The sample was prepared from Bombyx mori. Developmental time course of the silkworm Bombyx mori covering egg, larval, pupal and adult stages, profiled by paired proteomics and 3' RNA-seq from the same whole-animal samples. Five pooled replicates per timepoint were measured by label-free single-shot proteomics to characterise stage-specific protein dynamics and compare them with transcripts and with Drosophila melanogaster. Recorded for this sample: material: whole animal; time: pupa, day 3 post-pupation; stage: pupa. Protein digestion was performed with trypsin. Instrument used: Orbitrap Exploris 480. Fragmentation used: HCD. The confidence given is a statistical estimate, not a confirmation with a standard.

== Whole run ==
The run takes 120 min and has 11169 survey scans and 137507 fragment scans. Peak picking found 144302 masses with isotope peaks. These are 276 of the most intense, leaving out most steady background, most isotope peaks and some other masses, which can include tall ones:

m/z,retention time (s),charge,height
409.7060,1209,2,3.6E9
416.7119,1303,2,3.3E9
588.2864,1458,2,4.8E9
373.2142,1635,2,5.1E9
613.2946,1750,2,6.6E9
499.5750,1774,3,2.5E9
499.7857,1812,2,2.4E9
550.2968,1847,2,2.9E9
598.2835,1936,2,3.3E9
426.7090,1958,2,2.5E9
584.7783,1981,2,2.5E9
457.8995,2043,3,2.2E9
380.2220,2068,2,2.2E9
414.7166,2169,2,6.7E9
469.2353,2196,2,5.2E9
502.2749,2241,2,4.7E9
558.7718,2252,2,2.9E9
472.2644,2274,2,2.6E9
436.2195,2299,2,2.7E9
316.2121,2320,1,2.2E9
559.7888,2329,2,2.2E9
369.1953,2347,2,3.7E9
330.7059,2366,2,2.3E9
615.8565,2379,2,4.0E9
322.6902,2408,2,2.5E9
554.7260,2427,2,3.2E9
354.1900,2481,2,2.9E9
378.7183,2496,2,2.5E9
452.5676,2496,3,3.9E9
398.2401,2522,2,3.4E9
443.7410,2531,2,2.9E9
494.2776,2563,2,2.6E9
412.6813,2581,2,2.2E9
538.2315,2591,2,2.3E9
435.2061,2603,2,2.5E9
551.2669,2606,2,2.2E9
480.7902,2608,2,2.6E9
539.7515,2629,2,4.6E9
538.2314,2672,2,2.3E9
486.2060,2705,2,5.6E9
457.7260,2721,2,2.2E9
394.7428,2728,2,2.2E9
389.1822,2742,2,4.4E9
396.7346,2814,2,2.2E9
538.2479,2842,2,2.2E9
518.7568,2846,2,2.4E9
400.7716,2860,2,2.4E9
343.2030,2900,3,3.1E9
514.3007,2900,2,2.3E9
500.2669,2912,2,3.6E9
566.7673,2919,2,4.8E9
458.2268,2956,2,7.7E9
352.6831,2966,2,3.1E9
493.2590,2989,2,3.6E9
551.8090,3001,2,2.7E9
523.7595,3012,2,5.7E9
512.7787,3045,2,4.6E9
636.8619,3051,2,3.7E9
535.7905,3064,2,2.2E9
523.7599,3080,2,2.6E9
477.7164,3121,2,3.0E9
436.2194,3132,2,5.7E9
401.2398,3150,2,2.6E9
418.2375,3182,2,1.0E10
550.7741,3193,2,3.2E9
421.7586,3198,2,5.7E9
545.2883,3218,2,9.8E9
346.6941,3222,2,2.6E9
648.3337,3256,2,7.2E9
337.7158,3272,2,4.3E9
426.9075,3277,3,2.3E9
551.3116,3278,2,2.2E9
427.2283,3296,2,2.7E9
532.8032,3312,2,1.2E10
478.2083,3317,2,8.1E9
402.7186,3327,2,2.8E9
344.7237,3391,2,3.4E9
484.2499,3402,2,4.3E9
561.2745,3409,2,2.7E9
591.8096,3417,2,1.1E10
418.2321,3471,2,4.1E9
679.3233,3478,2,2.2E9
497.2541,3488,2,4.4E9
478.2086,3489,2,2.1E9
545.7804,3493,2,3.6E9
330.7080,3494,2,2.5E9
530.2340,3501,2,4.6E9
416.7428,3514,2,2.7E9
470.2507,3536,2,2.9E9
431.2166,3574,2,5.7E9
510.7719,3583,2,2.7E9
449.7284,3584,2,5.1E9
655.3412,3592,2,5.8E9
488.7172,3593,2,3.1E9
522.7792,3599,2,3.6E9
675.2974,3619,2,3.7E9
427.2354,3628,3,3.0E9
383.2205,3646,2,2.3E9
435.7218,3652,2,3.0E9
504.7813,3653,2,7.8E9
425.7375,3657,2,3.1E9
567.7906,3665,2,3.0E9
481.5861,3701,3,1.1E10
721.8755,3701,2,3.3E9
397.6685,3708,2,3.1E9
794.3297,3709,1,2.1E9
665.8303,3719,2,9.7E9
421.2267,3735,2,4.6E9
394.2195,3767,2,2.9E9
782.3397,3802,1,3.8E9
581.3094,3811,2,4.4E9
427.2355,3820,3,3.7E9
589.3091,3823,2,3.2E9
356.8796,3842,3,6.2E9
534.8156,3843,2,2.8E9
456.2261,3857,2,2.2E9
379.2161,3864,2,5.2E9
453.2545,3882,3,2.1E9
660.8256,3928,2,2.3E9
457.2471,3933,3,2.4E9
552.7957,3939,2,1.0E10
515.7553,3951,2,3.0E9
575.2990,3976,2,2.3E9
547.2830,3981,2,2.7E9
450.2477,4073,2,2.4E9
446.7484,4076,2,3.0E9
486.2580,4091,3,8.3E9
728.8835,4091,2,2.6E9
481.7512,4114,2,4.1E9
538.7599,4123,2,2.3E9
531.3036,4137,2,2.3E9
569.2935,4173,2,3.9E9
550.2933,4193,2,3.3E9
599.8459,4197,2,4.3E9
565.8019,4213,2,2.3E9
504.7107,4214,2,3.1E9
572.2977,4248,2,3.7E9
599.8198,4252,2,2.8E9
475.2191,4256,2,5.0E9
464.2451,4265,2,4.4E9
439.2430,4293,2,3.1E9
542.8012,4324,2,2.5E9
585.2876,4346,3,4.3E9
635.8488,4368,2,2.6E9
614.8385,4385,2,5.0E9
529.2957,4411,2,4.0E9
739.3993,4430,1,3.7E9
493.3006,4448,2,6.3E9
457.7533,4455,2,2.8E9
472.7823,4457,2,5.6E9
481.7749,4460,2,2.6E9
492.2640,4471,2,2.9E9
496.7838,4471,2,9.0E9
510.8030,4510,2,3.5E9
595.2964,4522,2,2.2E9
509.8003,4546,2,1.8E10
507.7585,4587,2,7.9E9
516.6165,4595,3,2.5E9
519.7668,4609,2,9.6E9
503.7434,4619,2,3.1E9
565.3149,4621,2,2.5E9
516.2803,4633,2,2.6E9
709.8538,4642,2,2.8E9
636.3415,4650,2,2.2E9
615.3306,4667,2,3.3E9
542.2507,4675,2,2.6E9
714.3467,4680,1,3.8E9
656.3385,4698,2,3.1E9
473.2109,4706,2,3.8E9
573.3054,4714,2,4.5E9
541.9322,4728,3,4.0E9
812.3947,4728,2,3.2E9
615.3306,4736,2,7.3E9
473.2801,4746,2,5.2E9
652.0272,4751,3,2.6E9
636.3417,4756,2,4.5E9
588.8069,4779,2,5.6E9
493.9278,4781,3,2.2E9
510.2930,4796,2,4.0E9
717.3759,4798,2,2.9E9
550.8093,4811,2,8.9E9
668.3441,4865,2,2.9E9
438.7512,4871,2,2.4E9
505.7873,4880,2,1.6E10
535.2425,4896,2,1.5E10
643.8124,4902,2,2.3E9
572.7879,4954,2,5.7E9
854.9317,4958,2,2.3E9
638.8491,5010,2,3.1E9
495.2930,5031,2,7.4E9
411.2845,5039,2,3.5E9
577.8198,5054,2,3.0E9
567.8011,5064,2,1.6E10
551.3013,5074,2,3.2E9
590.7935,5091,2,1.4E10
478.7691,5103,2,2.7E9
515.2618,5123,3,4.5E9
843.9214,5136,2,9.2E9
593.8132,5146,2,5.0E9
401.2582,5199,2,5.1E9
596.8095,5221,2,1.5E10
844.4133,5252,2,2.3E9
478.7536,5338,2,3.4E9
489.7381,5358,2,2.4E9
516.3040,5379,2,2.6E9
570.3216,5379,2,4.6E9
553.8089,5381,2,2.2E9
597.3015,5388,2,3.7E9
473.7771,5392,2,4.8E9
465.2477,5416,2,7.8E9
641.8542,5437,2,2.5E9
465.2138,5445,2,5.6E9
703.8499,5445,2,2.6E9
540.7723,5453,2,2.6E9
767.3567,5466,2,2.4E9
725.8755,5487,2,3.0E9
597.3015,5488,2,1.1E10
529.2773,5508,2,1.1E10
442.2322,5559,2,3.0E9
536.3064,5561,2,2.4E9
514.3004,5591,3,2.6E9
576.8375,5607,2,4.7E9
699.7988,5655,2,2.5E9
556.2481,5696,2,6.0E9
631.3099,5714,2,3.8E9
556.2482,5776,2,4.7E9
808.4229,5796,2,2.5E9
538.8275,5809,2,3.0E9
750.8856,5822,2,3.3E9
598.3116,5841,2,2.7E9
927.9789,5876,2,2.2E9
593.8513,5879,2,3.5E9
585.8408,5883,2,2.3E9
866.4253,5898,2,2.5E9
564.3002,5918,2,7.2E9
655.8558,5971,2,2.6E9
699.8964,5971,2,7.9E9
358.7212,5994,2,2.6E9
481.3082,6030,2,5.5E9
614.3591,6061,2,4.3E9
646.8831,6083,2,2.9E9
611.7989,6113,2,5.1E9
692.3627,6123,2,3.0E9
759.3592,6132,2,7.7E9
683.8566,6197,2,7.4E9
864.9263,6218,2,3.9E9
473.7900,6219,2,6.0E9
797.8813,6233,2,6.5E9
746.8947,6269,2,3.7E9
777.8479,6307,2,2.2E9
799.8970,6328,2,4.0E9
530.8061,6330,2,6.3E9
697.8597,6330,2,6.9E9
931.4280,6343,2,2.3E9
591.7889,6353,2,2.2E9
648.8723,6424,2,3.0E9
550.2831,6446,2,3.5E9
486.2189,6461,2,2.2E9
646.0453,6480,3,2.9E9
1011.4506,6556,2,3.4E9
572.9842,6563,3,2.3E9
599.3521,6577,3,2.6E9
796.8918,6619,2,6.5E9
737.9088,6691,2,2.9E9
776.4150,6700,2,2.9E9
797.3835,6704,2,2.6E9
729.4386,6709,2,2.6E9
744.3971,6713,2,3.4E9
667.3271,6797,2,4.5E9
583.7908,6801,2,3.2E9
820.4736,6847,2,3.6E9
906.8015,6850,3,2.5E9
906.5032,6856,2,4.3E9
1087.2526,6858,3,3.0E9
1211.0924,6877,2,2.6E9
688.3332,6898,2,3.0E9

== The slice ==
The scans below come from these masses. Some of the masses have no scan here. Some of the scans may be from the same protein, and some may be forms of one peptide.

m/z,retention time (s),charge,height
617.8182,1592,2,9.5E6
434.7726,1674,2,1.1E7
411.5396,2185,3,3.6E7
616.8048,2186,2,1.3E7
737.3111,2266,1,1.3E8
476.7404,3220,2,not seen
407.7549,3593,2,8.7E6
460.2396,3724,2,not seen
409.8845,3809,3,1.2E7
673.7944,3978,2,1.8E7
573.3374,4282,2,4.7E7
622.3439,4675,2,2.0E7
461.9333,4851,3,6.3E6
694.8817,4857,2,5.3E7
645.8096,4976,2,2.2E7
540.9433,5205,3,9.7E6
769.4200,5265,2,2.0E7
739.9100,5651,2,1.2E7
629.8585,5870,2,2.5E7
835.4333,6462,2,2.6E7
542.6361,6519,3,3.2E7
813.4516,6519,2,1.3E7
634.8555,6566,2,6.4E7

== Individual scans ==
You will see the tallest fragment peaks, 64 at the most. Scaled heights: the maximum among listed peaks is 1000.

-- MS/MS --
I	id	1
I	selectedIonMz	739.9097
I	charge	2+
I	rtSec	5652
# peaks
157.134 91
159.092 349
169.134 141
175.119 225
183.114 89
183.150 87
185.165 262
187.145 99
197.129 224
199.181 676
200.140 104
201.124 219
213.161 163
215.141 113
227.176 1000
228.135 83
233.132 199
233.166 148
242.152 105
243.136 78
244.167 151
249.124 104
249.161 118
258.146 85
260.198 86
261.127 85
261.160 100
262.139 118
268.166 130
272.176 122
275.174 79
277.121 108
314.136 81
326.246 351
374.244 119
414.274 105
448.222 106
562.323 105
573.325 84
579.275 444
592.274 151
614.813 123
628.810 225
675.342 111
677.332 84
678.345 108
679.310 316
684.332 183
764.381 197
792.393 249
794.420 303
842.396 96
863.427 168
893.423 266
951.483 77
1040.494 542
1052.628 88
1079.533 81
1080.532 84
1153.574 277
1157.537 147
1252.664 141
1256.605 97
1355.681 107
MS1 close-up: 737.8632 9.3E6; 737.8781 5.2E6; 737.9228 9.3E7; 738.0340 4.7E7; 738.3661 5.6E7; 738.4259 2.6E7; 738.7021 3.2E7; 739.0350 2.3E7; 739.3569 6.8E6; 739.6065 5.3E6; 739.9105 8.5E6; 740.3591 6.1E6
Best match: LLVIFESDSTVQK
How sure: very high, 99%
Fragment matches:
| m/z | ion |
|---|---|
| 227.18 | b2+ |
| 199.18 | a2+ |
| 1040.49 | y9+ |
| 326.25 | b3+ |
| 1153.57 | y10+ |
| 893.42 | y8+ |
| 764.38 | y7+ |
| 1252.66 | y11+ |
| 374.24 | y3+ |
| 562.32 | y5+ |
| 258.15 | y2-NH3+ |
| 275.17 | y2+ |
Probable co-eluting peptide: LYGHSHFISDVVLSSDGNYALSGSWDK (4+), giving y2+ 262.14, y3+ 448.22, y5+ 592.27, y6+ 679.31, y7+ 792.39, b7+ 842.40, y8+ 863.43, b10+ 1157.54, b11+ 1256.61, b12+ 1355.68

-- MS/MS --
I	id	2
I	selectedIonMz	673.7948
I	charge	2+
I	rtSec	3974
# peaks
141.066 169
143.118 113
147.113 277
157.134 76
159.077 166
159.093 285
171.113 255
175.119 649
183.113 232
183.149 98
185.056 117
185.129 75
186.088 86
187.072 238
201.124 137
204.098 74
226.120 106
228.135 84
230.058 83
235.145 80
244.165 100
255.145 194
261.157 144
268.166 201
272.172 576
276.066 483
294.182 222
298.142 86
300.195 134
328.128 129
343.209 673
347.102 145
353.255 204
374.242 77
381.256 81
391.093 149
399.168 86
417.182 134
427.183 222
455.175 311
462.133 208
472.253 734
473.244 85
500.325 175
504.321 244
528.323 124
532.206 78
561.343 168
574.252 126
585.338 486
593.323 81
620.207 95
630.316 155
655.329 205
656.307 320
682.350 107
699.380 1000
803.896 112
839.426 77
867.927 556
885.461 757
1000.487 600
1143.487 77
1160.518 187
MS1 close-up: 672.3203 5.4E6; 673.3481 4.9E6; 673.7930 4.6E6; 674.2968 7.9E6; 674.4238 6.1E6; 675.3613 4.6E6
Best match: ADC[+57.0215]DWNIEAPR
How sure: very high, 99%
Fragment matches:
| m/z | ion |
|---|---|
| 699.38 | y6+ |
| 885.46 | y7+ |
| 472.25 | y4+ |
| 343.21 | y3+ |
| 175.12 | y1+ |
| 1000.49 | y8+ |
| 272.17 | y2+ |
| 585.34 | y5+ |
| 276.07 | internal DC[+57.0215] |
| 159.09 | imm. W |
| 187.07 | b2+ |
| 462.13 | b4+ |
| 255.15 | y2-NH3+ |
| 1160.52 | y9+ |
| 159.08 | a2+ |
| 391.09 | internal DC[+57.0215]D |
| 347.10 | b3+ |
| 682.35 | y6-NH3+ |
| 298.14 | internal EAP |
| 228.14 | internal NI |
| 1143.49 | y9-NH3+ |

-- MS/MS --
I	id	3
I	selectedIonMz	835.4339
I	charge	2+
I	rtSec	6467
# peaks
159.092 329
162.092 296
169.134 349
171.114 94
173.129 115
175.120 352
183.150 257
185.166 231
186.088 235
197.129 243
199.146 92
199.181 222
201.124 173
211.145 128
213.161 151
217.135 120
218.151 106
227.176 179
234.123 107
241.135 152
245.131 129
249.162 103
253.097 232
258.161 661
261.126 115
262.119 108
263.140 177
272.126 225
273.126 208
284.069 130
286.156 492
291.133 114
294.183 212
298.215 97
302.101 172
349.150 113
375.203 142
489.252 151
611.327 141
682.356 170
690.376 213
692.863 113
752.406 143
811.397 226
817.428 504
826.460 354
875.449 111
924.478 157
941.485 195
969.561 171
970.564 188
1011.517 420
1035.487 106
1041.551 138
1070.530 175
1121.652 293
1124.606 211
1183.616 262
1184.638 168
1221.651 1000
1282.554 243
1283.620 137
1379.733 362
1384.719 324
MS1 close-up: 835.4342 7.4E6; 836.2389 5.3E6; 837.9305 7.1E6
Best match: WVYPLSIESGLYSR
How sure: very high, 99%
Fragment matches:
| m/z | ion |
|---|---|
| 1221.65 | y11+ |
| 258.16 | a2+ |
| 286.16 | b2+ |
| 1011.52 | y9+ |
| 175.12 | y1+ |
| 159.09 | imm. W |
| 1384.72 | y12+ |
| 811.40 | y7+ |
| 1124.61 | y10+ |
| 682.36 | y6+ |
| 924.48 | y8+ |
| 611.33 | y11++ |
| 692.86 | y12++ |

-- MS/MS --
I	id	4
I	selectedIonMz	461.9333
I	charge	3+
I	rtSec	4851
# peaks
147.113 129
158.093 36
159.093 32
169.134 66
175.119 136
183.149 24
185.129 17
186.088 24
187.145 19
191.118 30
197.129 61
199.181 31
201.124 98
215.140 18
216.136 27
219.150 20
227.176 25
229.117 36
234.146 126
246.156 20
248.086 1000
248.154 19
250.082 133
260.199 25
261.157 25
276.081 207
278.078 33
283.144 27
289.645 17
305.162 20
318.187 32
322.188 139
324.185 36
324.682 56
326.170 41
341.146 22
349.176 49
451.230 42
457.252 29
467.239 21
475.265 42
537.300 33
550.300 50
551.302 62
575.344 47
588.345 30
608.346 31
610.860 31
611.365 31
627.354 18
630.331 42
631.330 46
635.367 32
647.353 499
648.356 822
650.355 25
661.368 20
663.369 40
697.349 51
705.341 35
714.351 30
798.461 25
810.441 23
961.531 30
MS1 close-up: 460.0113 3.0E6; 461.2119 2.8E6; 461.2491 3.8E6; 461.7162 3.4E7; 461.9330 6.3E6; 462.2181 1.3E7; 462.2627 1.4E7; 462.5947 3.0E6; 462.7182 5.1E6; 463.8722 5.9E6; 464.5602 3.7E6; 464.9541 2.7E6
Best match: YFRPVLANYIK
How sure: high, 90%
Fragment matches:
| m/z | ion |
|---|---|
| 147.11 | y1+ |
| 663.37 | b5+ |
| 537.30 | y4+ |
| 635.37 | a5+ |
| 611.37 | y10++ iso1 |
| 610.86 | y10++ |
| 608.35 | y5+ |
| 961.53 | b8+ |
| 283.14 | a2+ |
| 260.20 | y2+ |
| 467.24 | b3+ |

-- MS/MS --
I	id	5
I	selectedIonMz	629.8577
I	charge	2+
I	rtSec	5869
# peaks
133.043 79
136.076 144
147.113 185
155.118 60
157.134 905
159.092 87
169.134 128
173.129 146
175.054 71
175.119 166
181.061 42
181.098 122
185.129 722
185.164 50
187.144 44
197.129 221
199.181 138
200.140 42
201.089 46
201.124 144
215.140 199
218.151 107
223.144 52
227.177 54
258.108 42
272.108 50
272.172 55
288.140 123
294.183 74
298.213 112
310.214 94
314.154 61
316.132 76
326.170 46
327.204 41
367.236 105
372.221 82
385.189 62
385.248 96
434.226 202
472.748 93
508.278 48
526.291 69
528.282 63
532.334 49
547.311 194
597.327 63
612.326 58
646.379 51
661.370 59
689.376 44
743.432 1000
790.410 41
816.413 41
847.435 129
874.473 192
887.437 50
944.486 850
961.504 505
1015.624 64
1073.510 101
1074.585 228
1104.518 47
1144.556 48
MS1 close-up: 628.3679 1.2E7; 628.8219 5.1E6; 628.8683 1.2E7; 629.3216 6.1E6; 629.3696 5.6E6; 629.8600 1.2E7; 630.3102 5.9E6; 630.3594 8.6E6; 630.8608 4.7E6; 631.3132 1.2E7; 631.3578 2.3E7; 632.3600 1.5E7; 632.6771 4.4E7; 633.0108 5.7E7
Best match: ALLSMPVLSEAK
How sure: very high, 99%
Fragment matches:
| m/z | ion |
|---|---|
| 743.43 | y7+ |
| 157.13 | a2+ |
| 944.49 | y9-NH3+ |
| 185.13 | b2+ |
| 961.50 | y9+ |
| 1074.59 | y10+ |
| 197.13 | internal PV |
| 434.23 | y4+ |
| 547.31 | y5+ |
| 874.47 | y8+ |
| 147.11 | y1+ |
| 201.12 | y2-NH3+ |
| 199.18 | internal LL-CO |
| 169.13 | internal PV-CO |
| 298.21 | b3+ |
| 218.15 | y2+ |
| 367.24 | b4-H2O+ |
| 385.25 | b4+ |
| 310.21 | internal PVL |
| 372.22 | y7++ |
| 316.13 | internal SMP |
| 526.29 | internal PVLSE |
| 597.33 | internal PVLSEA |
| 227.18 | internal LL |
| 646.38 | y6+ |
| 201.09 | internal EA |
| 200.14 | y2-H2O+ |

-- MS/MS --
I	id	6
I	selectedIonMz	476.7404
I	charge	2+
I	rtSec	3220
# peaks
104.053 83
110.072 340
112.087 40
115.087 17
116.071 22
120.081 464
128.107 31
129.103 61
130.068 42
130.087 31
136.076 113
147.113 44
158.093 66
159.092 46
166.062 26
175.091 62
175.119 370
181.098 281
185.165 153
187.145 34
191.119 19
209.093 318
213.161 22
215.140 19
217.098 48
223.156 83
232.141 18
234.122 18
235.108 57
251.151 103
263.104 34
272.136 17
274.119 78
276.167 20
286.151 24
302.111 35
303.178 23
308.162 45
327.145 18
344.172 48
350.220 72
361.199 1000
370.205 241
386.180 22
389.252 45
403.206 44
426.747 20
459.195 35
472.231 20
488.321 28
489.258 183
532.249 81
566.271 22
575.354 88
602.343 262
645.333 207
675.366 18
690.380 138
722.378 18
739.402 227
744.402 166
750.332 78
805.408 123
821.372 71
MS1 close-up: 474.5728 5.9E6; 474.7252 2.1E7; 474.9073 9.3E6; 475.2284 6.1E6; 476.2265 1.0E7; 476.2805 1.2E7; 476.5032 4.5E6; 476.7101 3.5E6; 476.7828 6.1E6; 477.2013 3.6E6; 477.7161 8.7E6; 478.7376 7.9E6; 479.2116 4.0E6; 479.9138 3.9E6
Best match: FDDSVITR
How sure: very high, 99%
Fragment matches:
| m/z | ion |
|---|---|
| 120.08 | imm. F |
| 175.12 | y1+ |
| 690.38 | y6+ |
| 805.41 | y7+ |
| 575.35 | y5+ |
| 158.09 | y1-NH3+ |
| 235.11 | a2+ |
| 389.25 | y3+ |
| 403.21 | y7++ |
| 112.09 | imm. R-NH3 |
| 263.10 | b2+ |
| 488.32 | y4+ |
| 276.17 | y2+ |
Probable co-eluting peptide: VIHLWQR (2+), giving b2+ 213.16, y2+ 303.18, b3+ 350.22, y3+ 489.26, y4+ 602.34, y5+ 739.40

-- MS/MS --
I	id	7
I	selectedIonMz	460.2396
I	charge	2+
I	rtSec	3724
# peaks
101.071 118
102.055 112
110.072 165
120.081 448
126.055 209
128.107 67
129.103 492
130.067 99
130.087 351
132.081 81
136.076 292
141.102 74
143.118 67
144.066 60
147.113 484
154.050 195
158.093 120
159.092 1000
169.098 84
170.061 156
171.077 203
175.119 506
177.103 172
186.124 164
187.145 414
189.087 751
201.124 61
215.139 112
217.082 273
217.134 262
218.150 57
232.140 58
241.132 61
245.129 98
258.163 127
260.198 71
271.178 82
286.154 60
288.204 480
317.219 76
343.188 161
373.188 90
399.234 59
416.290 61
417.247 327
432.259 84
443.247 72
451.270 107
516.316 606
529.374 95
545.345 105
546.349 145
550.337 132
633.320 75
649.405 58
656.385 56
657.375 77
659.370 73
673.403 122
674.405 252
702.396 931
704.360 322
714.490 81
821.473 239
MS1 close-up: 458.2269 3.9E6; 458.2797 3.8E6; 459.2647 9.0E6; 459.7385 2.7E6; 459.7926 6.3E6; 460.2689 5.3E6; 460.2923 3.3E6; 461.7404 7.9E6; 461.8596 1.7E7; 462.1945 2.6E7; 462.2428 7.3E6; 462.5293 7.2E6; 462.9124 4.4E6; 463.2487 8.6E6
Best match: SEWVEIR picked at isotope +1
How sure: very high, 99%
Fragment matches:
| m/z | ion |
|---|---|
| 159.09 | imm. W |
| 702.40 | y5+ |
| 189.09 | a2+ |
| 516.32 | y4+ |
| 175.12 | y1+ |
| 288.20 | y2+ |
| 417.25 | y3+ |
| 217.08 | b2+ |
| 343.19 | y5-NH3++ |
| 258.16 | internal WV-CO |
| 158.09 | y1-NH3+ |
| 102.06 | imm. E |
| 271.18 | y2-NH3+ |
| 286.15 | internal WV |
| 399.23 | y3-H2O+ |

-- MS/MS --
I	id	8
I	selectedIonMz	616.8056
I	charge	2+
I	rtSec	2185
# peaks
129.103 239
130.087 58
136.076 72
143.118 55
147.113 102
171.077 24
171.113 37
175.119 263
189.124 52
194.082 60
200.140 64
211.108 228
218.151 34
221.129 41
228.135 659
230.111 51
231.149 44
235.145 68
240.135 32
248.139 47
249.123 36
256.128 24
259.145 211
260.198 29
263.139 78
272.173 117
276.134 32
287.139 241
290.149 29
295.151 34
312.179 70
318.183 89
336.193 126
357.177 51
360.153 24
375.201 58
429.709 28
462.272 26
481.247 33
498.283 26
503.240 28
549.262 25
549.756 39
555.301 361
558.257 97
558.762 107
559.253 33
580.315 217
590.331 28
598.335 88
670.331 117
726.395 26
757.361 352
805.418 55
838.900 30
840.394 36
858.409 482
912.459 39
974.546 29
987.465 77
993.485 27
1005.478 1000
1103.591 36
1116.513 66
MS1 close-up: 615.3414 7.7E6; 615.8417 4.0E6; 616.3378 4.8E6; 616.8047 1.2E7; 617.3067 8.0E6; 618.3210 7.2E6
Best match: VQFTSDGSVHR
How sure: very high, 99%
Fragment matches:
| m/z | ion |
|---|---|
| 1005.48 | y9+ |
| 228.14 | b2+ |
| 858.41 | y8+ |
| 555.30 | y5+ |
| 757.36 | y7+ |
| 175.12 | y1+ |
| 211.11 | b2-NH3+ |
| 670.33 | y6+ |
| 558.76 | y10-NH3++ |
| 987.47 | y9-H2O+ |
| 312.18 | y2+ |
| 1116.51 | y10-NH3+ |
| 200.14 | a2+ |
| 375.20 | b3+ |
| 248.14 | internal QF-CO |
| 221.13 | internal FT-CO |
| 249.12 | internal FT |
| 840.39 | y8-H2O+ |
| 295.15 | y2-NH3+ |
| 276.13 | internal QF |
| 429.71 | y8++ |
| 503.24 | y9++ |
| 498.28 | y4+ |

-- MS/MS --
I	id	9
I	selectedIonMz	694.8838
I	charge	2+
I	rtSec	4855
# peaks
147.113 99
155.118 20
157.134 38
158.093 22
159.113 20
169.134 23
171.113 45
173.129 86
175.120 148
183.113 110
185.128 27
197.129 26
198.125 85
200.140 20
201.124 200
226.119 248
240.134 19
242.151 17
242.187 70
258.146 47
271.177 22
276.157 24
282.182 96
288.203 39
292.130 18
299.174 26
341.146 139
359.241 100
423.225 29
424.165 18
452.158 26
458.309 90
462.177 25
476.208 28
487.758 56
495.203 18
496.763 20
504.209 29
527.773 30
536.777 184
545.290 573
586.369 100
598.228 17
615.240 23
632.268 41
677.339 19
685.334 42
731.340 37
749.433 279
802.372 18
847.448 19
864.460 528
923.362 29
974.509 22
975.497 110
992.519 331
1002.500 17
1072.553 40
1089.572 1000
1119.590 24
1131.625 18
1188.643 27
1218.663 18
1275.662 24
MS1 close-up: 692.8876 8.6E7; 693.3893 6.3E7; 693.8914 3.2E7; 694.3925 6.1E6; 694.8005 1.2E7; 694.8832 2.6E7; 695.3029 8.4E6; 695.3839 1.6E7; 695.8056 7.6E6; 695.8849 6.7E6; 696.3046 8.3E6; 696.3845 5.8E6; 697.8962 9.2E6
Best match: LSVPQDYQVALR
How sure: very high, 99%
Fragment matches:
| m/z | ion |
|---|---|
| 1089.57 | y9+ |
| 545.29 | y9++ |
| 864.46 | y7+ |
| 992.52 | y8+ |
| 749.43 | y6+ |
| 226.12 | internal PQ |
| 201.12 | b2+ |
| 536.78 | y9-NH3++ |
| 175.12 | y1+ |
| 341.15 | internal PQD |
| 975.50 | y8-NH3+ |
| 183.11 | b2-H2O+ |
| 586.37 | y5+ |
| 359.24 | y3+ |
| 282.18 | b3-H2O+ |
| 458.31 | y4+ |
| 173.13 | a2+ |
| 198.13 | internal PQ-CO |
| 487.76 | y8-H2O++ |
| 171.11 | internal VA |
| 632.27 | internal PQDYQ |
| 1072.55 | y9-NH3+ |
| 288.20 | y2+ |
| 157.13 | internal AL-CO |
| 731.34 | internal PQDYQV |
| 504.21 | internal PQDY |
| 185.13 | internal AL |
| 1188.64 | y10+ |
| 299.17 | internal QVA |
| 197.13 | internal VP |
| 1275.66 | y11+ |
| 169.13 | internal VP-CO |
| 974.51 | y8-H2O+ |
| 158.09 | y1-NH3+ |
| 271.18 | y2-NH3+ |
| 496.76 | y8++ |
| 292.13 | internal YQ |

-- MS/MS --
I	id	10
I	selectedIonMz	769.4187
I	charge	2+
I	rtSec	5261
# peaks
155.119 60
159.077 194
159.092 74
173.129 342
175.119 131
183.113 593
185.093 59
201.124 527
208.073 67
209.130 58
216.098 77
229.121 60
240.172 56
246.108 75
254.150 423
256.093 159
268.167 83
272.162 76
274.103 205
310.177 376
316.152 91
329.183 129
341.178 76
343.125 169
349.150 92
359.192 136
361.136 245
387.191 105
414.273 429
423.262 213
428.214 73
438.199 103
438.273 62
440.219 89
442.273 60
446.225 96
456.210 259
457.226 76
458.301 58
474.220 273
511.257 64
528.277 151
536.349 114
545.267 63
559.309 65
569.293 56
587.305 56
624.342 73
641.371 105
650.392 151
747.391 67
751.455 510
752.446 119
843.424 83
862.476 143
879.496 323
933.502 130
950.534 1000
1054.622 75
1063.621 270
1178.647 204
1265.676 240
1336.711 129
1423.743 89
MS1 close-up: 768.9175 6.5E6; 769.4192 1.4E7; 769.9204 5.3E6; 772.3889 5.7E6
Best match: LSASDIAQTNLLYK picked at isotope +1
How sure: very high, 99%
Fragment matches:
| m/z | ion |
|---|---|
| 950.53 | y8+ |
| 183.11 | b2-H2O+ |
| 201.12 | b2+ |
| 254.15 | b3-H2O+ |
| 310.18 | y2+ |
| 173.13 | a2+ |
| 879.50 | y7+ |
| 474.22 | b5+ |
| 1063.62 | y9+ |
| 456.21 | b5-H2O+ |
| 361.14 | internal SASD |
| 1265.68 | y11+ |
| 423.26 | y3+ |
| 274.10 | internal ASD |
| 1178.65 | y10+ |
| 159.08 | internal SA |
| 256.09 | internal ASD-H2O |
| 650.39 | y5+ |
| 862.48 | y7-NH3+ |
| 359.19 | b4+ |
| 933.50 | y8-NH3+ |
| 1336.71 | y12+ |
| 329.18 | internal TNL |
| 536.35 | y4+ |
| 387.19 | internal ASDI |
| 446.23 | a5+ |
| 316.15 | internal SDI |
| 1423.74 | y13+ |
| 216.10 | internal TN |
| 272.16 | b3+ |
| 341.18 | b4-H2O+ |
| 246.11 | internal SAS |
| 624.34 | y11-H2O++ |
| 428.21 | internal DIAQ |
| 559.31 | a6+ |
| 229.12 | internal DI |
| 587.31 | b6+ |
| 569.29 | b6-H2O+ |

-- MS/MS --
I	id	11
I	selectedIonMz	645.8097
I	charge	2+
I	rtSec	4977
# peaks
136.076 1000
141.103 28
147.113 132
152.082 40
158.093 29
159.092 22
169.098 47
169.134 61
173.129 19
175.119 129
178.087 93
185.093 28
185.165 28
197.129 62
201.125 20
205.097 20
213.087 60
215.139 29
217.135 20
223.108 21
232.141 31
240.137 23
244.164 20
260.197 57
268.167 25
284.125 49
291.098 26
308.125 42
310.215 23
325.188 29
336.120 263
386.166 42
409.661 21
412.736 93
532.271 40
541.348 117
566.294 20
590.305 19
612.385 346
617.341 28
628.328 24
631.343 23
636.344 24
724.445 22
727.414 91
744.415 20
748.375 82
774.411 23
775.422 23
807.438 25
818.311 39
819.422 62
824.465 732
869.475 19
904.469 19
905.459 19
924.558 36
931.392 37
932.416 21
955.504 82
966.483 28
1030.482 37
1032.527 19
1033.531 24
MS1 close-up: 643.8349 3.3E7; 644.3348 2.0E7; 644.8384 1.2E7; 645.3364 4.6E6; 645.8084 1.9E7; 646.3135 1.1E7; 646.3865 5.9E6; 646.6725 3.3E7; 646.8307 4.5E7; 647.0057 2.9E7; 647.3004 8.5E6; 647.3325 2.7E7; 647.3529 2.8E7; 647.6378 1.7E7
Best match: DGYMPDAPVLGR
How sure: very high, 99%
Fragment matches:
| m/z | ion |
|---|---|
| 136.08 | imm. Y |
| 824.47 | y8+ |
| 612.39 | y6+ |
| 336.12 | b3+ |
| 175.12 | y1+ |
| 541.35 | y5+ |
| 412.74 | y8++ |
| 727.41 | y7+ |
| 955.50 | y9+ |
| 197.13 | internal PV |
| 169.13 | internal PV-CO |
| 213.09 | internal PD |
| 284.13 | internal PDA |
| 169.10 | internal AP |
| 308.13 | a3+ |
| 232.14 | y2+ |
| 158.09 | y1-NH3+ |
| 185.09 | internal PD-CO |
| 141.10 | internal AP-CO |
| 807.44 | y8-NH3+ |
| 268.17 | internal APV |
| 310.22 | internal PVL |

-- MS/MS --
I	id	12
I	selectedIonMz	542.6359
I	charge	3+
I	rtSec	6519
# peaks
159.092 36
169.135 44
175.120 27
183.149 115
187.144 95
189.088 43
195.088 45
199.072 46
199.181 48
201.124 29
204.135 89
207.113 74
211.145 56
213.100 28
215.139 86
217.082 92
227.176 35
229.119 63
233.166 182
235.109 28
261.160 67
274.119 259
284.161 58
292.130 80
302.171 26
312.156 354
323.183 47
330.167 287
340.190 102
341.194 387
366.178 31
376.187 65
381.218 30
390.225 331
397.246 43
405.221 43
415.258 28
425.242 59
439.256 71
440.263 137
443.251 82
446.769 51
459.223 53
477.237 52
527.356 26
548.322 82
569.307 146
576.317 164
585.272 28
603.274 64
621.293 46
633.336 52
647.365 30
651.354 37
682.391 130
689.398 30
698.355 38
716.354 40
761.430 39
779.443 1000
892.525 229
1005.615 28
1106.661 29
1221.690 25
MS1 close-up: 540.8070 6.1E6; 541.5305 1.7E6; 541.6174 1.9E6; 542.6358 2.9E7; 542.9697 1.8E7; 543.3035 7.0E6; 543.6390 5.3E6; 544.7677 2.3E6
Best match: GSFLDTILPLEVHGK
How sure: very high, 99%
Fragment matches:
| m/z | ion |
|---|---|
| 779.44 | y7+ |
| 341.19 | y3+ |
| 312.16 | internal LDT-H2O |
| 390.23 | y7++ |
| 330.17 | internal LDT |
| 274.12 | b3-H2O+ |
| 892.53 | y8+ |
| 233.17 | internal FL-CO |
| 576.32 | internal PLEVH |
| 569.31 | y5+ |
| 440.26 | y4+ |
| 682.39 | y6+ |
| 183.15 | internal LP-CO |
| 340.19 | internal PLE |
| 187.14 | internal TI-CO |
| 217.08 | internal DT |
| 204.14 | y2+ |
| 215.14 | internal TI |
| 443.25 | internal LDTI |
| 292.13 | b3+ |
| 207.11 | internal SF-CO |
| 439.26 | internal PLEV |
| 261.16 | internal FL |
| 376.19 | internal FLD |
| 603.27 | b6-H2O+ |
| 229.12 | internal LD |
| 211.15 | internal LP |
| 477.24 | internal FLDT |
| 633.34 | internal PLEVHG |
| 446.77 | y8++ |
| 199.18 | internal IL-CO |
| 323.18 | y3-H2O+ |
| 199.07 | internal DT-H2O |
| 621.29 | b6+ |
| 195.09 | internal HG |
| 189.09 | internal DT-CO |
| 761.43 | y7-H2O+ |
| 227.18 | internal IL |
| 366.18 | internal EVH |
| 381.22 | y7-H2O++ |
| 201.12 | internal LD-CO |
| 1106.66 | y10+ |
| 1005.62 | y9+ |
| 235.11 | internal SF |
| 1221.69 | y11+ |

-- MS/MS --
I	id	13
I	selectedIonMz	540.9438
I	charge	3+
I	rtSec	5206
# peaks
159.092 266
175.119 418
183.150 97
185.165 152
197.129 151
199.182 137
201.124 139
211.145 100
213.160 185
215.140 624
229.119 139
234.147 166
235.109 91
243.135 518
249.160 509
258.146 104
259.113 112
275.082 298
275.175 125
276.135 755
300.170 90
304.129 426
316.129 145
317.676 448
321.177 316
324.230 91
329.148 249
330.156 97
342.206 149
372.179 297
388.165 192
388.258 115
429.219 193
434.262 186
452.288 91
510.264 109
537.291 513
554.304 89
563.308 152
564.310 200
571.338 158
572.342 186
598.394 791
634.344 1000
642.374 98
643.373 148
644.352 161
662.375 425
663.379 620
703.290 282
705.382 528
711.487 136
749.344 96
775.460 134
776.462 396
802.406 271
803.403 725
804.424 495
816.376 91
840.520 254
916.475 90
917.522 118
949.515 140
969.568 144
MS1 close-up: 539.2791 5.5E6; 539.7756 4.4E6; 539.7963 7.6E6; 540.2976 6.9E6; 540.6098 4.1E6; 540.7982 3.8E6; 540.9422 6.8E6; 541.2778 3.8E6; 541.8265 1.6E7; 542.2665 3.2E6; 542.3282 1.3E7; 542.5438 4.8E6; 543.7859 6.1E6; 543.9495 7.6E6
Best match: NC[+57.0215]LWEIVAPPQHR picked at isotope +1
How sure: very high, 99%
Fragment matches:
| m/z | ion |
|---|---|
| 634.34 | y5+ |
| 705.38 | y6+ |
| 537.29 | y4+ |
| 317.68 | y5++ |
| 175.12 | y1+ |
| 275.08 | b2+ |
| 703.29 | b5+ |
| 159.09 | imm. W |
| 388.17 | b3+ |
| 342.21 | internal EIV |
| 816.38 | b6+ |

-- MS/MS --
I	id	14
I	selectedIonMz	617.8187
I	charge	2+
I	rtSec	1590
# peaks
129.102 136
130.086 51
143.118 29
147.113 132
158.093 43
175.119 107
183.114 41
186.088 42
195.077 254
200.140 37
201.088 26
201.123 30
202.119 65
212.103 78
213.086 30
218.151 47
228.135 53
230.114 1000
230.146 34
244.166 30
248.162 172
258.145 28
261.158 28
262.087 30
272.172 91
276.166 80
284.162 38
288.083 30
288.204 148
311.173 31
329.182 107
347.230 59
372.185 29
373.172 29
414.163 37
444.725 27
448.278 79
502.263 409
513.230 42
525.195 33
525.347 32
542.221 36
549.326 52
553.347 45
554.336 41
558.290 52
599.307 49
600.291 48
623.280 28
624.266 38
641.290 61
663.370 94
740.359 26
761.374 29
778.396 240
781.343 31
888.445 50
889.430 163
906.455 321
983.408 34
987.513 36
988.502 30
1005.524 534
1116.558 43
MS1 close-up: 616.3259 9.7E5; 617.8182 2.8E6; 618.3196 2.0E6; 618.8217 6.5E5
Best match: TQVQDNTTVTK
How sure: very high, 99%
Fragment matches:
| m/z | ion |
|---|---|
| 230.11 | b2+ |
| 1005.52 | y9+ |
| 906.46 | y8+ |
| 778.40 | y7+ |
| 248.16 | y2+ |
| 889.43 | y8-NH3+ |
| 129.10 | y1-H2O+ |
| 147.11 | y1+ |
| 329.18 | b3+ |
| 663.37 | y6+ |
| 448.28 | y4+ |
| 212.10 | b2-H2O+ |
| 202.12 | a2+ |
| 347.23 | y3+ |
| 228.14 | internal QV |
| 549.33 | y5+ |
| 558.29 | y10-H2O++ |
| 130.09 | y1-NH3+ |
| 888.45 | y8-H2O+ |
| 1116.56 | y10-NH3+ |
| 183.11 | internal TV-H2O |
| 200.14 | internal QV-CO |
| 987.51 | y9-H2O+ |
| 311.17 | b3-H2O+ |
| 988.50 | y9-NH3+ |
| 201.12 | internal TV |
| 213.09 | b2-NH3+ |
| 761.37 | y7-NH3+ |
| 444.73 | y8-H2O++ |

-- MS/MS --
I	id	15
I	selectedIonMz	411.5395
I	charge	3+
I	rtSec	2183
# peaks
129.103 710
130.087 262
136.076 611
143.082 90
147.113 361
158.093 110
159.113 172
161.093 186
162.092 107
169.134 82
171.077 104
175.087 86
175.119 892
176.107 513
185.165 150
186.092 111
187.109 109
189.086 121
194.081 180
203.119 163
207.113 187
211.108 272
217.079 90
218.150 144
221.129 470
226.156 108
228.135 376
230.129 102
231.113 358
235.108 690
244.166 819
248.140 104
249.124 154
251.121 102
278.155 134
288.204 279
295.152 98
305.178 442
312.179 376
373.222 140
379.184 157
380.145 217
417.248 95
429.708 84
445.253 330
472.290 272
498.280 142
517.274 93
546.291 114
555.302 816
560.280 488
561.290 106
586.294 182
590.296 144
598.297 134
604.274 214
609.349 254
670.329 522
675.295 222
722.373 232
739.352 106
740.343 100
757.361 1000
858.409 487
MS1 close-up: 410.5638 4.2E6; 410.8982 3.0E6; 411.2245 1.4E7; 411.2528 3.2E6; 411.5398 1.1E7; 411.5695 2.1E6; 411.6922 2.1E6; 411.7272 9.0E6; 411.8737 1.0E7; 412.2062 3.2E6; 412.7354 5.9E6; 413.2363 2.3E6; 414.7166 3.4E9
The same neutral mass as scan 8, in a different charge state and at about the same time. The peaks in common include that scan's y1+, y2+, y4+, y5+, y6+, y7+, y8+ and y8++.
Best match: VQFTSDGSVHR
How sure: very high, 99%
Fragment matches:
| m/z | ion |
|---|---|
| 757.36 | y7+ |
| 175.12 | y1+ |
| 555.30 | y5+ |
| 670.33 | y6+ |
| 858.41 | y8+ |
| 312.18 | y2+ |
| 228.14 | b2+ |
| 211.11 | b2-NH3+ |
| 379.18 | y7++ |
| 498.28 | y4+ |
| 278.16 | y5++ |
| 158.09 | y1-NH3+ |
| 739.35 | y7-H2O+ |
| 295.15 | y2-NH3+ |
| 429.71 | y8++ |

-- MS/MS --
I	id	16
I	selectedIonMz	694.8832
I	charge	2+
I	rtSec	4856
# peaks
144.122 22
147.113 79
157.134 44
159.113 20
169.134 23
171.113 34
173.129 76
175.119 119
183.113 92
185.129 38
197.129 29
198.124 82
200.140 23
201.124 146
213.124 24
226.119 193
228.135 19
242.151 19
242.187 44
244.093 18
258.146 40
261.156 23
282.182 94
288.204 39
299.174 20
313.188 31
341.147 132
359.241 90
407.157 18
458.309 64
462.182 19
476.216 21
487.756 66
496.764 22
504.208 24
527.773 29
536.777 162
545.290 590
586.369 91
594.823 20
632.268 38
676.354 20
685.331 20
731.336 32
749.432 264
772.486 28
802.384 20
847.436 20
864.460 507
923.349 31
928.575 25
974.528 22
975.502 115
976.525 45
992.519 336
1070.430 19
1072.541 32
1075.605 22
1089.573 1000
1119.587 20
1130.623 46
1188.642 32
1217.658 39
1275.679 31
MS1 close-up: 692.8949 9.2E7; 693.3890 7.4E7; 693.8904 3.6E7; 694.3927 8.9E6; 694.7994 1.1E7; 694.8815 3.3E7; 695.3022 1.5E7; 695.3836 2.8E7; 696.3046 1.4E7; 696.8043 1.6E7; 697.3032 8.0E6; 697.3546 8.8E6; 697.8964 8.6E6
The same precursor as scan 9 and at about the same time. Recurring here: that scan's y6+, y7+, y8+, y8++, y9+, y9++, y10+ and y11+.
Best match: LSVPQDYQVALR
How sure: very high, 99%
Fragment matches:
| m/z | ion |
|---|---|
| 1089.57 | y9+ |
| 545.29 | y9++ |
| 864.46 | y7+ |
| 992.52 | y8+ |
| 749.43 | y6+ |
| 226.12 | internal PQ |
| 536.78 | y9-NH3++ |
| 201.12 | b2+ |
| 341.15 | internal PQD |
| 175.12 | y1+ |
| 975.50 | y8-NH3+ |
| 282.18 | b3-H2O+ |
| 183.11 | b2-H2O+ |
| 586.37 | y5+ |
| 359.24 | y3+ |
| 198.12 | internal PQ-CO |
| 173.13 | a2+ |
| 487.76 | y8-H2O++ |
| 458.31 | y4+ |
| 157.13 | internal AL-CO |
| 288.20 | y2+ |
| 185.13 | internal AL |
| 632.27 | internal PQDYQ |
| 171.11 | internal VA |
| 1072.54 | y9-NH3+ |
| 731.34 | internal PQDYQV |
| 1188.64 | y10+ |
| 1275.68 | y11+ |
| 197.13 | internal VP |
| 504.21 | internal PQDY |
| 200.14 | internal QV-CO |
| 169.13 | internal VP-CO |
| 496.76 | y8++ |
| 594.82 | y10++ |
| 299.17 | internal QVA |
| 847.44 | y7-NH3+ |
| 228.14 | internal QV |
| 244.09 | internal QD |
| 407.16 | internal QDY |

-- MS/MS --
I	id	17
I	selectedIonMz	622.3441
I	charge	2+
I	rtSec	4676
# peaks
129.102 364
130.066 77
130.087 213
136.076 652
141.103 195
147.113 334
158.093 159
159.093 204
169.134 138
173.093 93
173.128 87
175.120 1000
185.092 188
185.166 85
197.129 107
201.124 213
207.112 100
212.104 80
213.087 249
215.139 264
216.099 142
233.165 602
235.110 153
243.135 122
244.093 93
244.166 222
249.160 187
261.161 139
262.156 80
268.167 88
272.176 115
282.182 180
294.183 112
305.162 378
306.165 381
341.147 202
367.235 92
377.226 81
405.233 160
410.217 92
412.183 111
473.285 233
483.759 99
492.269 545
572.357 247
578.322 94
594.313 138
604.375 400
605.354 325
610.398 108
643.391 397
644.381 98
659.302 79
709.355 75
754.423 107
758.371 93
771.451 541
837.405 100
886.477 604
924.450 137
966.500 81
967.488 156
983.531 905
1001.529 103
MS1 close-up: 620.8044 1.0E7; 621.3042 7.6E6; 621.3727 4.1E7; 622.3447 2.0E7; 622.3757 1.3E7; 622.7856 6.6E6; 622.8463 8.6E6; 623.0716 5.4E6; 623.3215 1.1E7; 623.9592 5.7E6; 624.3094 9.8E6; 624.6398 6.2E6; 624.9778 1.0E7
Best match: FLPDQAVNAIR
How sure: very high, 99%
Fragment matches:
| m/z | ion |
|---|---|
| 175.12 | y1+ |
| 983.53 | y9+ |
| 886.48 | y8+ |
| 233.17 | a2+ |
| 492.27 | y9++ |
| 771.45 | y7+ |
| 643.39 | y6+ |
| 572.36 | y5+ |
| 473.29 | y4+ |
| 341.15 | internal PDQ |
| 158.09 | y1-NH3+ |
| 261.16 | b2+ |
| 412.18 | internal PDQA |
| 754.42 | y7-NH3+ |
| 483.76 | y9-NH3++ |
| 966.50 | y9-NH3+ |

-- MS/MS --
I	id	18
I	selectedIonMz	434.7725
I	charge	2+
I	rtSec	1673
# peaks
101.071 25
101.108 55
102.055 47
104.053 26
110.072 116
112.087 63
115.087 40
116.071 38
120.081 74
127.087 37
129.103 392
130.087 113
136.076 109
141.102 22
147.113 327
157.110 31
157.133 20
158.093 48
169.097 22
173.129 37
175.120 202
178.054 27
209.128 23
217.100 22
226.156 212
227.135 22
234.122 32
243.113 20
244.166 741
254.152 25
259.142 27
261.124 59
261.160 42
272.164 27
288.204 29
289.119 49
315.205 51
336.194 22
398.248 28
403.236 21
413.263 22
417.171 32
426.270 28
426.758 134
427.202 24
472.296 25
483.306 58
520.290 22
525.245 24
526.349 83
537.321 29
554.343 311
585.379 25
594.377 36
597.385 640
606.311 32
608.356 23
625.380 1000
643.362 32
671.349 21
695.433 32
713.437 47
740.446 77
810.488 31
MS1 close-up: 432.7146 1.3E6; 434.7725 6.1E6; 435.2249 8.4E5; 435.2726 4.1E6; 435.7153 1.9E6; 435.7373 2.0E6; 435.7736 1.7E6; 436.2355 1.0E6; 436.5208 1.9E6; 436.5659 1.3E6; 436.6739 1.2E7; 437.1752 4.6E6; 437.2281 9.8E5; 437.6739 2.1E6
Best match: no peptide assigned

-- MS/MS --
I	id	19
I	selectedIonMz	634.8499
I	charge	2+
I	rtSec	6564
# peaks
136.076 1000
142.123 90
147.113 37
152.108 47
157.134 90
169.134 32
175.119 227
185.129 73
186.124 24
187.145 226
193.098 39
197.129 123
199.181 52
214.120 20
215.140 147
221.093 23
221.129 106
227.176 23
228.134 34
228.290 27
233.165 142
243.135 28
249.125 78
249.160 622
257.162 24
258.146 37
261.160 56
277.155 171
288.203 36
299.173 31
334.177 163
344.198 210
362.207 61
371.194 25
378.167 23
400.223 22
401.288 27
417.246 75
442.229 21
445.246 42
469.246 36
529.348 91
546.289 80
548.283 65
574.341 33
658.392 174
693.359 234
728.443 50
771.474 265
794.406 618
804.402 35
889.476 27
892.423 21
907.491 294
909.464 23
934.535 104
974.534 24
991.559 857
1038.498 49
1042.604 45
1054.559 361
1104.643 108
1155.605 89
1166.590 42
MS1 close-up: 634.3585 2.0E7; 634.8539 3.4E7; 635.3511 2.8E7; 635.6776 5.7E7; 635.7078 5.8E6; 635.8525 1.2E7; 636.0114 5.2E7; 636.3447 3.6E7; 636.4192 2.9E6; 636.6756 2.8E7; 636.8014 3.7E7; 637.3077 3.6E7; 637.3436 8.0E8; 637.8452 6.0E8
Best match: LTFLTFELER
How sure: very high, 99%
Fragment matches:
| m/z | ion |
|---|---|
| 794.41 | y6+ |
| 1054.56 | y8+ |
| 907.49 | y7+ |
| 693.36 | y5+ |
| 175.12 | y1+ |
| 187.15 | a2+ |
| 344.20 | b3-H2O+ |
| 215.14 | b2+ |
| 197.13 | b2-H2O+ |
| 1155.61 | y9+ |
| 546.29 | y4+ |
| 417.25 | y3+ |
| 362.21 | b3+ |
| 445.25 | y7-H2O++ |
| 889.48 | y7-H2O+ |
| 378.17 | internal TFE |
| 400.22 | y3-NH3+ |
Probable co-eluting peptide: YLGYLEQLLR (2+), giving b2+ 277.16, y2+ 288.20, b3+ 334.18, y3+ 401.29, y4+ 529.35, y5+ 658.39, y6+ 771.47, y7+ 934.54, y8+ 991.56, y9+ 1104.64

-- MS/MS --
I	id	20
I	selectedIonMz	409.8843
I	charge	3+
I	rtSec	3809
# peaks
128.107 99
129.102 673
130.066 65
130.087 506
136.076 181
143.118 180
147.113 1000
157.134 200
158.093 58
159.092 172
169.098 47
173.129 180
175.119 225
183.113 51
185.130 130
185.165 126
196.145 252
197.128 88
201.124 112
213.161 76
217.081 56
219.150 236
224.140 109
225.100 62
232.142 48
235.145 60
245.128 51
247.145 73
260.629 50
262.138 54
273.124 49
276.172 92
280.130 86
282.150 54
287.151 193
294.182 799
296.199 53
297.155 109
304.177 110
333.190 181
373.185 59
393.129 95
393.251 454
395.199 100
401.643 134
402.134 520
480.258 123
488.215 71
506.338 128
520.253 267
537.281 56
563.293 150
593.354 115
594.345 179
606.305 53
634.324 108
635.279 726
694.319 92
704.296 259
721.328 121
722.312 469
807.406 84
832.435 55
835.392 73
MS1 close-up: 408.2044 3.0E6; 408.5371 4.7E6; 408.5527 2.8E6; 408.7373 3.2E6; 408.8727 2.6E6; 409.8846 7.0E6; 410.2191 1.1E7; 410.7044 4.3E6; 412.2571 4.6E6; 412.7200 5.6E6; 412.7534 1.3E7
Best match: FRTDDSLVFK
How sure: very high, 99%
Fragment matches:
| m/z | ion |
|---|---|
| 147.11 | y1+ |
| 294.18 | y2+ |
| 635.28 | b5+ |
| 129.10 | y1-H2O+ |
| 130.09 | y1-NH3+ |
| 722.31 | b6+ |
| 393.25 | y3+ |
| 520.25 | b4+ |
| 704.30 | b6-H2O+ |
| 219.15 | internal VF-CO |
| 287.15 | b2-NH3+ |
| 173.13 | internal SL-CO |
| 506.34 | y4+ |
| 185.17 | internal LV-CO |
| 201.12 | internal SL |
| 304.18 | b2+ |
| 276.17 | y2-H2O+ |
| 694.32 | a6+ |
| 197.13 | y3++ |
| 807.41 | a7+ |
| 213.16 | internal LV |
| 247.15 | internal VF |
| 835.39 | b7+ |
| 488.22 | internal RTDD |
| 373.19 | internal RTD |
| 217.08 | internal TD |
| 183.11 | internal SL-H2O |
| 260.63 | b4++ |

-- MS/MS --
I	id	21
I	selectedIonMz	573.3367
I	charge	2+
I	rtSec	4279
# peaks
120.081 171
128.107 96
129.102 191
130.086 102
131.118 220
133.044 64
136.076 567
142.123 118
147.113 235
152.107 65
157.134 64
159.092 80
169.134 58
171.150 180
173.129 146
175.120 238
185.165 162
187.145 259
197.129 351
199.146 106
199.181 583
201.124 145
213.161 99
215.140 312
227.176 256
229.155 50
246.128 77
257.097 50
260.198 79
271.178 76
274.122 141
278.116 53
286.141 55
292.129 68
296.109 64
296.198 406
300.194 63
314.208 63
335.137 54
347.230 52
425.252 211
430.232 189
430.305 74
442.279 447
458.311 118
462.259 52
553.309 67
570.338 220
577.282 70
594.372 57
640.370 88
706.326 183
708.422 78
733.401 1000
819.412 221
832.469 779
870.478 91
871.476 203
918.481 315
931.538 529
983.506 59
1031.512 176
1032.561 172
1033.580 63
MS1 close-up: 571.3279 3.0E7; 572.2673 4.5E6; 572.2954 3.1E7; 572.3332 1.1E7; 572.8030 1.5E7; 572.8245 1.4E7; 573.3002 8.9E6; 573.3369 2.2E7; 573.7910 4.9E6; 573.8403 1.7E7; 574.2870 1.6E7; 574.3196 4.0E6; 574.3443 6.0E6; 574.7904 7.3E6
Best match: LTVVYQPGLR
How sure: very high, 99%
Fragment matches:
| m/z | ion |
|---|---|
| 733.40 | y6+ |
| 832.47 | y7+ |
| 136.08 | imm. Y |
| 931.54 | y8+ |
| 442.28 | y4+ |
| 296.20 | b3-H2O+ |
| 197.13 | b2-H2O+ |
| 215.14 | b2+ |
| 187.15 | a2+ |
| 175.12 | y1+ |
| 570.34 | y5+ |
| 425.25 | y4-NH3+ |
| 171.15 | internal VV-CO |
| 173.13 | internal TV-CO |
| 201.12 | internal TV |
| 199.15 | internal VV |
| 271.18 | y2-NH3+ |
| 292.13 | internal YQ |
| 553.31 | y5-NH3+ |
| 300.19 | internal TVV |
| 314.21 | b3+ |

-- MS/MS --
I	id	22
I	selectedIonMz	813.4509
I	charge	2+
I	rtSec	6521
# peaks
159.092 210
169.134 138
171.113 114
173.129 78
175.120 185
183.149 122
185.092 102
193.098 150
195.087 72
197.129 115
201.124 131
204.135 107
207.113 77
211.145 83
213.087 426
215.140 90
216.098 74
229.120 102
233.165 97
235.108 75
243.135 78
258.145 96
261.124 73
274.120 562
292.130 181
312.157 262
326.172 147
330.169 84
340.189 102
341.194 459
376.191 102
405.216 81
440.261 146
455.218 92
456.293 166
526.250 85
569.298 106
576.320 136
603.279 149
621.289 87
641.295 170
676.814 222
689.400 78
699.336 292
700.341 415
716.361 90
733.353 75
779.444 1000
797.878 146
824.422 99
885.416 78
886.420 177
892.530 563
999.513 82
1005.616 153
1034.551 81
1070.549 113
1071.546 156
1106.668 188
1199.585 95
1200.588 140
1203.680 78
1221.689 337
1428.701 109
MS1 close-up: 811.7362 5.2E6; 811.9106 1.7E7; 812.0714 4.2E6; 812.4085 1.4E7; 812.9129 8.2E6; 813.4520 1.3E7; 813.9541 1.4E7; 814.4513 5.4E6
The same neutral mass as scan 12, in a different charge state and at about the same time. Recurring here: scan 12's y2+, y3+, y4+, y7+, y8+, y9+, y10+ and y11+.
Best match: GSFLDTILPLEVHGK
How sure: very high, 99%
Fragment matches:
| m/z | ion |
|---|---|
| 779.44 | y7+ |
| 892.53 | y8+ |
| 274.12 | b3-H2O+ |
| 341.19 | y3+ |
| 1221.69 | y11+ |
| 312.16 | internal LDT-H2O |
| 1106.67 | y10+ |
| 292.13 | b3+ |
| 1005.62 | y9+ |
| 603.28 | b6-H2O+ |
| 440.26 | y4+ |
| 576.32 | internal PLEVH |
| 201.12 | internal LD-CO |
| 183.15 | internal LP-CO |
| 197.13 | internal TI-H2O |
| 204.14 | y2+ |
| 340.19 | internal PLE |
| 376.19 | internal FLD |
| 229.12 | internal LD |
| 716.36 | b7-H2O+ |
| 215.14 | internal TI |
| 621.29 | b6+ |
| 330.17 | internal LDT |
| 211.15 | internal LP |
| 405.22 | b4+ |
| 1203.68 | y11-H2O+ |
| 243.14 | internal LE |
| 207.11 | internal SF-CO |
| 235.11 | internal SF |
| 195.09 | internal HG |

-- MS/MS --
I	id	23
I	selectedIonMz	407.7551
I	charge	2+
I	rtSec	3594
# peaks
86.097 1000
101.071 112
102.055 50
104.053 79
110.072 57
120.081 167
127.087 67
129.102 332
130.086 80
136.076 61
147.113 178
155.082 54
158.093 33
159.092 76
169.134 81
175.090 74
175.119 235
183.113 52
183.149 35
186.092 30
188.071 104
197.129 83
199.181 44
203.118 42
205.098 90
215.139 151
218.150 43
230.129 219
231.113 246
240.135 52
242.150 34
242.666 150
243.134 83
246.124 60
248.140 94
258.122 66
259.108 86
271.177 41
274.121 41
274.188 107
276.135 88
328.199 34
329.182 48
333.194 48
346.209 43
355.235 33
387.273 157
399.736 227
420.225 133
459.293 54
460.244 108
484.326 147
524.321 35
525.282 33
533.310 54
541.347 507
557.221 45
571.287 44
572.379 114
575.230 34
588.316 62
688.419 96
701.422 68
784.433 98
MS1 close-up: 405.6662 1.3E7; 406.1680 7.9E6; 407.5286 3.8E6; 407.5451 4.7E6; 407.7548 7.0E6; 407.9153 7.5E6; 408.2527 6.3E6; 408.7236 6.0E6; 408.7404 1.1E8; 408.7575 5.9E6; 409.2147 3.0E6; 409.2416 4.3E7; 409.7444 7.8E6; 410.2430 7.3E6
Best match: LELLQAK
How sure: high, 95%
Fragment matches:
| m/z | ion |
|---|---|
| 86.10 | imm. L/I |
| 129.10 | y1-H2O+ |
| 147.11 | y1+ |
| 215.14 | a2+ |
| 572.38 | y5+ |
| 101.07 | imm. Q |
| 243.13 | b2+ |
| 130.09 | y1-NH3+ |
| 701.42 | y6+ |
| 459.29 | y4+ |
| 102.06 | imm. E |
| 329.18 | y3-NH3+ |
| 346.21 | y3+ |
| 218.15 | y2+ |
| 328.20 | y3-H2O+ |
| 355.24 | internal LLQ |

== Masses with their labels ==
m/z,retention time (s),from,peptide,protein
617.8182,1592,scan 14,TQVQDNTTVTK,Translation initiation factor eIF2B subunit epsilon (A0A8R1WKI1)
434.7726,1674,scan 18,not assigned,-
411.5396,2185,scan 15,VQFTSDGSVHR,Metalloendopeptidase (A0A8R2QTP8)
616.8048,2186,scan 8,VQFTSDGSVHR,Metalloendopeptidase (A0A8R2QTP8)
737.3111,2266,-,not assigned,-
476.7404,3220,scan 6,FDDSVITR,Trafficking protein particle complex subunit 5 (A0A8R1WQ96)
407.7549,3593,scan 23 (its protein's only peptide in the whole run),LELLQAK,Branchpoint-bridging protein (A0A8R2LVJ7) (rests on one peptide)
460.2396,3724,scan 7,SEWVEIR picked at isotope +1,Metalloendopeptidase (A0A8R2QTP8)
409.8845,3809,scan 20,FRTDDSLVFK,Metalloendopeptidase (A0A8R2QTP8)
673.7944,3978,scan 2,ADC[+57.0215]DWNIEAPR,Metalloendopeptidase (A0A8R2QTP8)
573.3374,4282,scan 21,LTVVYQPGLR,Metalloendopeptidase (A0A8R2QTP8)
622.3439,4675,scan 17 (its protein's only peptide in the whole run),FLPDQAVNAIR,Dual specificity protein phosphatase 23 (A0A8R2AJM2) (rests on one peptide)
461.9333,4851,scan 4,YFRPVLANYIK,Translation initiation factor eIF2B subunit epsilon (A0A8R1WKI1)
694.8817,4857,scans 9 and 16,LSVPQDYQVALR,Metalloendopeptidase (A0A8R2QTP8)
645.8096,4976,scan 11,DGYMPDAPVLGR,Metalloendopeptidase (A0A8R2QTP8)
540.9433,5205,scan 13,NC[+57.0215]LWEIVAPPQHR picked at isotope +1,Metalloendopeptidase (A0A8R2QTP8)
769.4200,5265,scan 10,LSASDIAQTNLLYK picked at isotope +1,Metalloendopeptidase (A0A8R2QTP8)
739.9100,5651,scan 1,LLVIFESDSTVQK,Metalloendopeptidase (A0A8R2QTP8)
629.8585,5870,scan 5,ALLSMPVLSEAK,Translation initiation factor eIF2B subunit epsilon (A0A8R1WKI1)
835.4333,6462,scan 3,WVYPLSIESGLYSR,Translation initiation factor eIF2B subunit epsilon (A0A8R1WKI1)
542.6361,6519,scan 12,GSFLDTILPLEVHGK,Metalloendopeptidase (A0A8R2QTP8)
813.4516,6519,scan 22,GSFLDTILPLEVHGK,Metalloendopeptidase (A0A8R2QTP8)
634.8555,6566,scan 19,LTFLTFELER,Metalloendopeptidase (A0A8R2QTP8)

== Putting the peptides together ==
- Scans 1, 2, 7, 8, 9, 10, 11, 12, 13, 15, 16, 19, 20, 21 and 22: 12 peptides of Metalloendopeptidase (A0A8R2QTP8). These scans cover residues 599-613, 624-637, 698-716, 733-742, 788-799, 848-860, 938-950, 1010-1020, 1215-1225, 1231-1240 and 1285-1294 of its 1349 residues.
- Scans 3, 4, 5 and 14: 4 peptides of Translation initiation factor eIF2B subunit epsilon (A0A8R1WKI1). These scans cover residues 289-302, 336-346, 530-541 and 553-563 of its 645 residues.